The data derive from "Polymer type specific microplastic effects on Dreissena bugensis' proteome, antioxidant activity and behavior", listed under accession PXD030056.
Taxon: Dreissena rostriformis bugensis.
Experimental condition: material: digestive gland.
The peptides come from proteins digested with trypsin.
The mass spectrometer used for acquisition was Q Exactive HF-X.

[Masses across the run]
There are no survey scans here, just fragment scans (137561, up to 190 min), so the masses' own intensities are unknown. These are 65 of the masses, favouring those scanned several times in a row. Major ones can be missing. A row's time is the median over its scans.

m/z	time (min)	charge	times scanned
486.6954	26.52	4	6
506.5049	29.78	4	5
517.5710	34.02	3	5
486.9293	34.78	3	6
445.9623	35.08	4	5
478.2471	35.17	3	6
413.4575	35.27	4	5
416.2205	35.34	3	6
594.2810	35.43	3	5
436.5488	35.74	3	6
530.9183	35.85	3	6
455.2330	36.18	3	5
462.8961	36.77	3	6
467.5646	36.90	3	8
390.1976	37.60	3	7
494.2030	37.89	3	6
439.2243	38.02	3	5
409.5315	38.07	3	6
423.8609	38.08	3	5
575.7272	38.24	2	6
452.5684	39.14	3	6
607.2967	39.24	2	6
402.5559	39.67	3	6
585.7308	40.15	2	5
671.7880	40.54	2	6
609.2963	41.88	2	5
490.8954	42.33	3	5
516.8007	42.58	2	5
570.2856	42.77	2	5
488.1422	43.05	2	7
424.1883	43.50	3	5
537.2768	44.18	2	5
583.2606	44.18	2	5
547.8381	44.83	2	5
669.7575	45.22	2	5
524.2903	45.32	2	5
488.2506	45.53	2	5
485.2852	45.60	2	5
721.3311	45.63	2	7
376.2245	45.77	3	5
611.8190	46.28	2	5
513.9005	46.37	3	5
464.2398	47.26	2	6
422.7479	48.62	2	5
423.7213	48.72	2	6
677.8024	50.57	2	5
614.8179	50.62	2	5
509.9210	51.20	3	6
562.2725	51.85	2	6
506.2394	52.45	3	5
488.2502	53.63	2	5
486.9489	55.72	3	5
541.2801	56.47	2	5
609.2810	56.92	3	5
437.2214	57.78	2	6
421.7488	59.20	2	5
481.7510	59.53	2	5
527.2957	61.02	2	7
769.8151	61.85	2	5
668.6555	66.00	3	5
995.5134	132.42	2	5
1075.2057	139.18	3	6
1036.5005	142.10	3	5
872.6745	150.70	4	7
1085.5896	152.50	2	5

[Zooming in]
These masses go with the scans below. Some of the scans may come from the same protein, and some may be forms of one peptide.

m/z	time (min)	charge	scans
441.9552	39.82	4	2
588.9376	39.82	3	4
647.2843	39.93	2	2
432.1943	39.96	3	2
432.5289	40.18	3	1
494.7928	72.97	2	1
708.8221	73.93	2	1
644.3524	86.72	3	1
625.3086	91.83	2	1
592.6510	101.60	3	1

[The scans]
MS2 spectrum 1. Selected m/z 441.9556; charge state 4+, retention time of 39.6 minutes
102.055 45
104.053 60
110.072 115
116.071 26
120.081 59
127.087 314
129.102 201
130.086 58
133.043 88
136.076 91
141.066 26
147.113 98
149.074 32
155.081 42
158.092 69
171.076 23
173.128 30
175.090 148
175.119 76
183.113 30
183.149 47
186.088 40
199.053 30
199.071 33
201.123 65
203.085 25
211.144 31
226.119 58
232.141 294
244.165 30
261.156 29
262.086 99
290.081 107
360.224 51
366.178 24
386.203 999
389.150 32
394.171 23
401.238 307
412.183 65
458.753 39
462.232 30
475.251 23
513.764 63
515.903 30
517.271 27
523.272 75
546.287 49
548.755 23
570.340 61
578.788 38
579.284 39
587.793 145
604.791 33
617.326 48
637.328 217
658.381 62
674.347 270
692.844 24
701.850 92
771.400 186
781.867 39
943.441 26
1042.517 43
Call: AMC[Carbamidomethyl]EVEEDKRGIDGR
Match probability: 0.99
From: Rootletin-like coiled-coil domain-containing protein (DPMN_119769, A0A9D4GJU7, Dreissena polymorpha)
Matched peaks: 102.055 (immonium E), 104.053 (immonium M), 133.043 (immonium C(cam)), 158.092 (y1-NH3), 175.090 (a2), 175.119 (y1), 203.085 (b2), 232.141 (y2), 389.150 (int C[Carbamidomethyl]EV), 401.238 (y7 2+), 458.753 (y8 2+), 517.271 (y5), 523.272 (y9 2+), 578.788 (y10-H2O 2+), 579.284 (y10-NH3 2+), 587.793 (y10 2+), 637.328 (y11 2+), 692.844 (y12-H2O 2+), 701.850 (y12 2+), 781.867 (y13 2+)

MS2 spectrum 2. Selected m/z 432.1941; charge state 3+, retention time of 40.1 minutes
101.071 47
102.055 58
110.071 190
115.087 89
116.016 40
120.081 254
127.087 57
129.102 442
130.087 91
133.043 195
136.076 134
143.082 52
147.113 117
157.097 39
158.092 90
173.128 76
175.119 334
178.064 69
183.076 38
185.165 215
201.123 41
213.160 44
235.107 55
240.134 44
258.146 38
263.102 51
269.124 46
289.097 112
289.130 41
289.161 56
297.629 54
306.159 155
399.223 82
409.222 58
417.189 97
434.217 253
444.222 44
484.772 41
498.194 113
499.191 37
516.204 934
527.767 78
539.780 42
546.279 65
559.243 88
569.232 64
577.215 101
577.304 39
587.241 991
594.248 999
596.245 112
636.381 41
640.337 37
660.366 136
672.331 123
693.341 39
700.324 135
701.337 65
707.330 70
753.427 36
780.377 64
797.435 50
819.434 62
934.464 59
Call: ERDDAIC[Carbamidomethyl]QMR via the M+1 peak
Match probability: 0.99
From: Rootletin-like coiled-coil domain-containing protein (DPMN_119769, A0A9D4GJU7, Dreissena polymorpha)
Matched peaks: 101.071 (immonium Q), 102.055 (a1), 133.043 (immonium C(cam)), 158.092 (y1-NH3), 175.119 (y1), 269.124 (b2-NH3), 289.097 (int C[Carbamidomethyl]Q), 289.130 (y2-NH3), 297.629 (y4 2+), 306.159 (y2), 417.189 (y3-NH3), 434.217 (y3), 498.194 (b4-H2O), 516.204 (b4), 559.243 (a5), 569.232 (b5-H2O), 587.241 (b5), 594.248 (y4), 672.331 (a6), 700.324 (b6), 707.330 (y5)

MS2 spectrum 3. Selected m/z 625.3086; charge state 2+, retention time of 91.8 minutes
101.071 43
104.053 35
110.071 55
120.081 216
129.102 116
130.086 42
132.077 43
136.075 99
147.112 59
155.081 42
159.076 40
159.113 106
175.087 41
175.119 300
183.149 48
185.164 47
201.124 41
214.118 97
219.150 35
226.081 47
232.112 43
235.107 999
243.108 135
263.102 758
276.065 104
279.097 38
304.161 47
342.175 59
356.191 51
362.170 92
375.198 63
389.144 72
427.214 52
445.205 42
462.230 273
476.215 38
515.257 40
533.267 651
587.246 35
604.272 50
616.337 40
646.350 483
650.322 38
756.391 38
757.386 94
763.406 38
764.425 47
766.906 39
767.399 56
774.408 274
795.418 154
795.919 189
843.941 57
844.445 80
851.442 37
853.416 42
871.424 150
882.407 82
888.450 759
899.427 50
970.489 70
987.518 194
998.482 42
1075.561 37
Call: DFVNQLASAER
Match probability: 0.99
From: Rootletin-like coiled-coil domain-containing protein (DPMN_119769, A0A9D4GJU7, Dreissena polymorpha)
Matched peaks: 101.071 (immonium Q), 120.081 (immonium F), 159.076 (int AS), 175.119 (y1), 214.118 (int VN), 235.107 (a2), 243.108 (int NQ), 263.102 (b2), 304.161 (y2), 342.175 (int VNQ), 356.191 (int NQL), 362.170 (b3), 375.198 (y3), 445.205 (y4-NH3), 462.230 (y4), 476.215 (b4), 515.257 (y5-H2O), 533.267 (y5), 587.246 (b5-NH3), 604.272 (b5), 646.350 (y6), 756.391 (y7-H2O), 757.386 (y7-NH3), 774.408 (y7), 871.424 (y8-NH3), 888.450 (y8), 970.489 (y9-NH3), 987.518 (y9)

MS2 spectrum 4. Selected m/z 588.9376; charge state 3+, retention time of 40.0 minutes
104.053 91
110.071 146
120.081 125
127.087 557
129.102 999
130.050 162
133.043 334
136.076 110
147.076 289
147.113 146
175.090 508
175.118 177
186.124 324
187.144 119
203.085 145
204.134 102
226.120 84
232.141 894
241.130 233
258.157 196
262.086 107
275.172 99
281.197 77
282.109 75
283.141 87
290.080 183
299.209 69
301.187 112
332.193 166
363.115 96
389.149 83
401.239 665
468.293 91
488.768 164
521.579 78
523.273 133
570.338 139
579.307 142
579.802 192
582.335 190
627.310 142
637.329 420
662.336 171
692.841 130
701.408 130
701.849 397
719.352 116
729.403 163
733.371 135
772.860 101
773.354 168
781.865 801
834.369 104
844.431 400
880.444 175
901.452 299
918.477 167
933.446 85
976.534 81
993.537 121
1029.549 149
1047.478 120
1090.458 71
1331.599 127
The same neutral mass as scan 1, at another charge and at about the same time. Shared peaks include that scan's b2, y1, y2, y7 2+, y9 2+, y11 2+, y12 2+ and y13 2+.
Call: AMC[Carbamidomethyl]EVEEDKRGIDGR
Match probability: 0.99
From: Rootletin-like coiled-coil domain-containing protein (DPMN_119769, A0A9D4GJU7, Dreissena polymorpha)
Matched peaks: 104.053 (immonium M), 133.043 (immonium C(cam)), 175.090 (a2), 175.118 (y1), 203.085 (b2), 232.141 (y2), 363.115 (b3), 389.149 (int C[Carbamidomethyl]EV), 401.239 (y7 2+), 521.579 (y13 3+), 523.273 (y9 2+), 637.329 (y11 2+), 692.841 (y12-H2O 2+), 701.849 (y12 2+), 772.860 (y13-H2O 2+), 773.354 (y13-NH3 2+), 781.865 (y13 2+)
Probable co-eluting peptide: GKLFAPTSTEK, charge 2, m/z 589.82; its peaks: 147.113 (y1), 186.124 (b2), 299.209 (b3), 662.336 (y6), 733.371 (y7), 880.444 (y8)

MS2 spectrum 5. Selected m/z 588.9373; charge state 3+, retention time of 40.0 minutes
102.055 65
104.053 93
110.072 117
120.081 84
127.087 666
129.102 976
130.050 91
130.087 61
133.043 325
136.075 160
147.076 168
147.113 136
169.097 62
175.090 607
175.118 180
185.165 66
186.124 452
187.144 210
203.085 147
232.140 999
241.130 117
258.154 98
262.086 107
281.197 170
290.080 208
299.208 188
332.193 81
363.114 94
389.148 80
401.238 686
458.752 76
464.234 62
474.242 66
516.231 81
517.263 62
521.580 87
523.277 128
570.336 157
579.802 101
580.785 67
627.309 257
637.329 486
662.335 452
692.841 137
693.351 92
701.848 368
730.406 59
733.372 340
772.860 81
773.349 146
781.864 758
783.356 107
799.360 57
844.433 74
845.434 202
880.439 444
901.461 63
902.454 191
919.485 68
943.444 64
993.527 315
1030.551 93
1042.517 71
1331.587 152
Same precursor as scan 4 and at about the same time. The peaks in common include scan 4's y1, y2, y7 2+, y9 2+, y11 2+, y12 2+, y13 2+ and y13 3+.
Call: AMC[Carbamidomethyl]EVEEDKRGIDGR
Match probability: 0.99
From: Rootletin-like coiled-coil domain-containing protein (DPMN_119769, A0A9D4GJU7, Dreissena polymorpha)
Matched peaks: 102.055 (immonium E), 104.053 (immonium M), 133.043 (immonium C(cam)), 175.090 (a2), 175.118 (y1), 203.085 (b2), 232.140 (y2), 363.114 (b3), 389.148 (int C[Carbamidomethyl]EV), 401.238 (y7 2+), 458.752 (y8 2+), 521.580 (y13 3+), 523.277 (y9 2+), 637.329 (y11 2+), 692.841 (y12-H2O 2+), 701.848 (y12 2+), 772.860 (y13-H2O 2+), 773.349 (y13-NH3 2+), 781.864 (y13 2+)
Probable co-eluting peptide: GKLFAPTSTEK, charge 2, m/z 589.82; its peaks: 147.113 (y1), 186.124 (b2), 299.208 (b3), 464.234 (y4), 662.335 (y6), 733.372 (y7), 880.439 (y8), 993.527 (y9)

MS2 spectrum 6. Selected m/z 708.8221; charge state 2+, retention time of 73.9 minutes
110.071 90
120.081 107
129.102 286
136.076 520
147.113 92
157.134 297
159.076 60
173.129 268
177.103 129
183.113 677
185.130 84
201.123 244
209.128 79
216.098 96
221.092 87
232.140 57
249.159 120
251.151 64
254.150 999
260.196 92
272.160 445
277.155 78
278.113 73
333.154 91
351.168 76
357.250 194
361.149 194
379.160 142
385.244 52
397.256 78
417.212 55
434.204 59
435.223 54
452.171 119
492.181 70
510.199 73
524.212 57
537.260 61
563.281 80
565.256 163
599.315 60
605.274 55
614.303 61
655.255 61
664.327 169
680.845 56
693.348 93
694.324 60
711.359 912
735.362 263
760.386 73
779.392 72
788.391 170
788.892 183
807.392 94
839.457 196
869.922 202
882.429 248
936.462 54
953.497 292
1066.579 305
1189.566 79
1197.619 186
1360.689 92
Call: GFDNTFATTTEGR
Match probability: 0.90
From: Rootletin-like coiled-coil domain-containing protein (DPMN_119769, A0A9D4GJU7, Dreissena polymorpha)
Matched peaks: 120.081 (immonium F), 177.103 (a2), 232.140 (y2), 563.281 (y5), 664.327 (y6), 735.362 (y7), 882.429 (y8)

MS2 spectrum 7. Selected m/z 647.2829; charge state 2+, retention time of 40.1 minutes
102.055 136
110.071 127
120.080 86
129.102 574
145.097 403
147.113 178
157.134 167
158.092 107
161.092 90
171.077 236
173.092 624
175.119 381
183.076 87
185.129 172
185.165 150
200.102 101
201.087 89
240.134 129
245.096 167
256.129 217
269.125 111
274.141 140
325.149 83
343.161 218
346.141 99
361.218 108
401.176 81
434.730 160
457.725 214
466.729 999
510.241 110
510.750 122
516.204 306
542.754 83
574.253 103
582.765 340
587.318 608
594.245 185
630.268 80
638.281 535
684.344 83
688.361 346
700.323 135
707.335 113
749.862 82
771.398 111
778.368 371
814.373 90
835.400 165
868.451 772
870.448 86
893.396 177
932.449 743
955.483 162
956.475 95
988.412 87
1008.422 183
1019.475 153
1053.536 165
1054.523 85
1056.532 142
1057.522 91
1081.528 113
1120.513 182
Call: ERDDAIC[Carbamidomethyl]QMR
Match probability: 0.90
From: Rootletin-like coiled-coil domain-containing protein (DPMN_119769, A0A9D4GJU7, Dreissena polymorpha)
Matched peaks: 102.055 (a1), 158.092 (y1-NH3), 175.119 (y1), 269.125 (b2-NH3), 401.176 (b3), 516.204 (b4), 574.253 (y9-NH3 2+), 582.765 (y9 2+), 594.245 (y4), 638.281 (p-H2O 2+), 700.323 (b6), 707.335 (y5), 778.368 (y6), 893.396 (y7), 988.412 (b8), 1008.422 (y8)

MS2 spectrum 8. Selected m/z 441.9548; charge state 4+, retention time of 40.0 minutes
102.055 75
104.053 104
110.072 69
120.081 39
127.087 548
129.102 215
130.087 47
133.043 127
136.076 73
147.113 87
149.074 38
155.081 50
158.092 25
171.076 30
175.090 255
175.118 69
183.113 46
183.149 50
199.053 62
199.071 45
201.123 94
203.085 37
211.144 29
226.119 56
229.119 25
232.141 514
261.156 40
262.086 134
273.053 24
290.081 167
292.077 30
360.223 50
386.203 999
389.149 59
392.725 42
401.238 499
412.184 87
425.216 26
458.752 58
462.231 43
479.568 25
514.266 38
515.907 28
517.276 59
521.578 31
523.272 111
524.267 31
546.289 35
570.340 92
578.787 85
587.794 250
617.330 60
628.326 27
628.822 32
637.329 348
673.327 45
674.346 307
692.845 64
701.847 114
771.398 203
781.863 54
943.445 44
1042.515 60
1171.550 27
The same neutral mass as scan 5, in a different charge state and at about the same time. Recurring here: that scan's y2, y7 2+, y8 2+, y9 2+, y11 2+, y12 2+, y13 2+ and y13 3+.
Call: AMC[Carbamidomethyl]EVEEDKRGIDGR
Match probability: 0.99
From: Rootletin-like coiled-coil domain-containing protein (DPMN_119769, A0A9D4GJU7, Dreissena polymorpha)
Matched peaks: 102.055 (immonium E), 104.053 (immonium M), 133.043 (immonium C(cam)), 158.092 (y1-NH3), 175.090 (a2), 175.118 (y1), 203.085 (b2), 232.141 (y2), 389.149 (int C[Carbamidomethyl]EV), 392.725 (y7-NH3 2+), 401.238 (y7 2+), 425.216 (y11 3+), 458.752 (y8 2+), 514.266 (y9-H2O 2+), 517.276 (y5), 521.578 (y13 3+), 523.272 (y9 2+), 578.787 (y10-H2O 2+), 587.794 (y10 2+), 628.326 (y11-H2O 2+), 628.822 (y11-NH3 2+), 637.329 (y11 2+), 692.845 (y12-H2O 2+), 701.847 (y12 2+), 781.863 (y13 2+)

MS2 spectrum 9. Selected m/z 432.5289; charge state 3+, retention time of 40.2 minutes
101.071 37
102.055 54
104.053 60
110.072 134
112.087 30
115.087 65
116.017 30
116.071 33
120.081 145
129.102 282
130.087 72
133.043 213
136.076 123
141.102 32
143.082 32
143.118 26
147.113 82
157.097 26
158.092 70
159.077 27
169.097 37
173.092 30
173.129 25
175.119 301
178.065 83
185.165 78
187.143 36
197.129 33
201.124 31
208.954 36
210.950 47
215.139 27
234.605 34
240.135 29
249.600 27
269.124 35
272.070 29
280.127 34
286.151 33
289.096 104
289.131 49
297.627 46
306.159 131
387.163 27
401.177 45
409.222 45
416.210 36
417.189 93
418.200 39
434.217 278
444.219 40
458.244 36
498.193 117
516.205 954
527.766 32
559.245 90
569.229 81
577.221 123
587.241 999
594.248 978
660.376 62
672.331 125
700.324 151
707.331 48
Call: ERDDAIC[Carbamidomethyl]QMR via the M+2 peak
Match probability: 0.99
From: Rootletin-like coiled-coil domain-containing protein (DPMN_119769, A0A9D4GJU7, Dreissena polymorpha)
Matched peaks: 101.071 (immonium Q), 102.055 (a1), 104.053 (immonium M), 112.087 (immonium R-NH3), 133.043 (immonium C(cam)), 158.092 (y1-NH3), 175.119 (y1), 249.600 (b4-H2O 2+), 269.124 (b2-NH3), 286.151 (b2), 289.096 (int C[Carbamidomethyl]Q), 289.131 (y2-NH3), 297.627 (y4 2+), 306.159 (y2), 387.163 (int RDD), 401.177 (b3), 416.210 (y3-H2O), 417.189 (y3-NH3), 434.217 (y3), 498.193 (b4-H2O), 516.205 (b4), 559.245 (a5), 569.229 (b5-H2O), 577.221 (y4-NH3), 587.241 (b5), 594.248 (y4), 672.331 (a6), 700.324 (b6), 707.331 (y5)

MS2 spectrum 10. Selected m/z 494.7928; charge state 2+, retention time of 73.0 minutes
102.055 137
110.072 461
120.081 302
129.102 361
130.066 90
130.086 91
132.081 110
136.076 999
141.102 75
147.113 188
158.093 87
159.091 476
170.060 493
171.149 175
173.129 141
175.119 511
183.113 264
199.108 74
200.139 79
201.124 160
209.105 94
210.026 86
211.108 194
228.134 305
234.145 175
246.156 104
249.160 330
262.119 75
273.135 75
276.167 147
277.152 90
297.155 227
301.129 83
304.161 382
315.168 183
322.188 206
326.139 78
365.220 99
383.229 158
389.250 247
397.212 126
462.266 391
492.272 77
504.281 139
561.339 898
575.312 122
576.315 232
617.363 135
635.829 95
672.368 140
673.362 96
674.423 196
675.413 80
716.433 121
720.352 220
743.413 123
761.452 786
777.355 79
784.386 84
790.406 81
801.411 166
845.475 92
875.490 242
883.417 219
Call: LNSIVSSLR
Match probability: 0.99
From: Rootletin-like coiled-coil domain-containing protein (DPMN_119769, A0A9D4GJU7, Dreissena polymorpha)
Matched peaks: 158.093 (y1-NH3), 175.119 (y1), 200.139 (a2), 211.108 (b2-NH3), 228.134 (b2), 297.155 (b3-H2O), 315.168 (b3), 462.266 (y4), 561.339 (y5), 674.423 (y6), 761.452 (y7), 875.490 (y8)

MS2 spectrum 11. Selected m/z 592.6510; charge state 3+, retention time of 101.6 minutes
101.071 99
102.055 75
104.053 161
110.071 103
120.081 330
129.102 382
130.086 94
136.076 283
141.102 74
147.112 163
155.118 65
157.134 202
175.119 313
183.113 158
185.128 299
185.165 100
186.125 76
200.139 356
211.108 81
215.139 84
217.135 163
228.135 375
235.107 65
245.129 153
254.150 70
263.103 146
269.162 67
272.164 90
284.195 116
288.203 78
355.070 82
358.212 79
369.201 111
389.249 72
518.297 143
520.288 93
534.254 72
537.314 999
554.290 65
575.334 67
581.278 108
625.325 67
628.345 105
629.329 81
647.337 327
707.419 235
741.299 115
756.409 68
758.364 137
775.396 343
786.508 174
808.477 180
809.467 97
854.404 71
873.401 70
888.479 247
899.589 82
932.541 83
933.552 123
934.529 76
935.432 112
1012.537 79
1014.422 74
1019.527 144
Call: LASAQTALMLQEETIR via the M+1 peak
Match probability: 0.99
From: Rootletin-like coiled-coil domain-containing protein (DPMN_119769, A0A9D4GJU7, Dreissena polymorpha)
Matched peaks: 101.071 (immonium Q), 102.055 (immonium E), 104.053 (immonium M), 157.134 (a2), 175.119 (y1), 185.128 (b2), 186.125 (y3-H2O 2+), 254.150 (b3-H2O), 272.164 (b3), 288.203 (y2), 389.249 (y3), 518.297 (y4), 554.290 (b6-H2O), 625.325 (b7-H2O), 629.329 (y5-H2O), 647.337 (y5), 758.364 (y6-NH3), 775.396 (y6), 888.479 (y7), 1019.527 (y8)

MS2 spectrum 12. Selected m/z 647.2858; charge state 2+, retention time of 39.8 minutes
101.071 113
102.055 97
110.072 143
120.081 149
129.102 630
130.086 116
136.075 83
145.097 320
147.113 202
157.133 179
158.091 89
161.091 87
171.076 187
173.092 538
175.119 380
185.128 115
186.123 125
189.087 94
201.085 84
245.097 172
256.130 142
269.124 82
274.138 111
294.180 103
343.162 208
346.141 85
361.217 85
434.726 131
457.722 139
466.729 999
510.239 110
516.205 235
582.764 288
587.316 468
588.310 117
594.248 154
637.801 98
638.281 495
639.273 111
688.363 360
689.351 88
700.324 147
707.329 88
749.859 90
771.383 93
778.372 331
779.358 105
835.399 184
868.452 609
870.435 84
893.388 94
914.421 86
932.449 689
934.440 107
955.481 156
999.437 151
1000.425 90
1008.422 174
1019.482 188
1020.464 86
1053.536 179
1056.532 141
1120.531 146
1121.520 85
The same precursor as scan 7 and at about the same time. The peaks in common include that scan's b6, y1, y4, y5, y6, y7, y8 and y9 2+.
Call: ERDDAIC[Carbamidomethyl]QMR
Match probability: 0.99
From: Rootletin-like coiled-coil domain-containing protein (DPMN_119769, A0A9D4GJU7, Dreissena polymorpha)
Matched peaks: 101.071 (immonium Q), 102.055 (a1), 158.091 (y1-NH3), 175.119 (y1), 269.124 (b2-NH3), 516.205 (b4), 582.764 (y9 2+), 594.248 (y4), 638.281 (p-H2O 2+), 700.324 (b6), 707.329 (y5), 778.372 (y6), 893.388 (y7), 1008.422 (y8)

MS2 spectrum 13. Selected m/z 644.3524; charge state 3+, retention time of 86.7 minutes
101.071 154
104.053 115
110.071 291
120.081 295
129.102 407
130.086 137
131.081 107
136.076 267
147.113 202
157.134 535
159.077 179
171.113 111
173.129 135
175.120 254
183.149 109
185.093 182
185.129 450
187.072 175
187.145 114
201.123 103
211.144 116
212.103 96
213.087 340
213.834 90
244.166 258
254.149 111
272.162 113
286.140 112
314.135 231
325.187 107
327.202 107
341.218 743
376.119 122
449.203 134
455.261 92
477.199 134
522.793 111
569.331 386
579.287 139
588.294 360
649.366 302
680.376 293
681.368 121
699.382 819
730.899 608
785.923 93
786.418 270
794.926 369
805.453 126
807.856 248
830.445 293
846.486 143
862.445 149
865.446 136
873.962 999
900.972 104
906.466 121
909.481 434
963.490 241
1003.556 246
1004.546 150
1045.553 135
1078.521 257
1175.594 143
Call: LASAQTALMLQEETIRR
Match probability: 0.99
From: Rootletin-like coiled-coil domain-containing protein (DPMN_119769, A0A9D4GJU7, Dreissena polymorpha)
Matched peaks: 101.071 (immonium Q), 104.053 (immonium M), 157.134 (a2), 175.120 (y1), 185.129 (b2), 244.166 (a3), 254.149 (b3-H2O), 272.162 (b3), 325.187 (b4-H2O), 522.793 (y8 2+), 680.376 (y11 2+), 730.899 (y12 2+), 785.923 (y13-H2O 2+), 786.418 (y6-NH3), 794.926 (y13 2+), 830.445 (y14 2+), 865.446 (y15-NH3 2+), 873.962 (y15 2+), 900.972 (y16-NH3 2+), 909.481 (y16 2+)

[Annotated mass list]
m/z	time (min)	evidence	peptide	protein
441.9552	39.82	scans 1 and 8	AMC[Carbamidomethyl]EVEEDKRGIDGR	Rootletin-like coiled-coil domain-containing protein (A0A9D4GJU7)
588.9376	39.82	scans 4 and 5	AMC[Carbamidomethyl]EVEEDKRGIDGR	Rootletin-like coiled-coil domain-containing protein (A0A9D4GJU7)
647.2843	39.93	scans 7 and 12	ERDDAIC[Carbamidomethyl]QMR	Rootletin-like coiled-coil domain-containing protein (A0A9D4GJU7)
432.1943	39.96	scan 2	ERDDAIC[Carbamidomethyl]QMR via the M+1 peak	Rootletin-like coiled-coil domain-containing protein (A0A9D4GJU7)
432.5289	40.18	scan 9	ERDDAIC[Carbamidomethyl]QMR via the M+2 peak	Rootletin-like coiled-coil domain-containing protein (A0A9D4GJU7)
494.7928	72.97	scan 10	LNSIVSSLR	Rootletin-like coiled-coil domain-containing protein (A0A9D4GJU7)
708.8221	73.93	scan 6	GFDNTFATTTEGR	Rootletin-like coiled-coil domain-containing protein (A0A9D4GJU7)
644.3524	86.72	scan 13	LASAQTALMLQEETIRR	Rootletin-like coiled-coil domain-containing protein (A0A9D4GJU7)
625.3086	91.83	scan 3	DFVNQLASAER	Rootletin-like coiled-coil domain-containing protein (A0A9D4GJU7)
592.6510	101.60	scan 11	LASAQTALMLQEETIR via the M+1 peak	Rootletin-like coiled-coil domain-containing protein (A0A9D4GJU7)

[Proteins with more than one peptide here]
- Scans 1, 2, 3, 4, 5, 6, 7, 8, 9, 10, 11, 12 and 13: 7 peptides of Rootletin-like coiled-coil domain-containing protein (DPMN_119769, A0A9D4GJU7, Dreissena polymorpha). These scans cover residues 1343-1351, 1385-1397, 1444-1464 and 1490-1521 of its 1638 residues.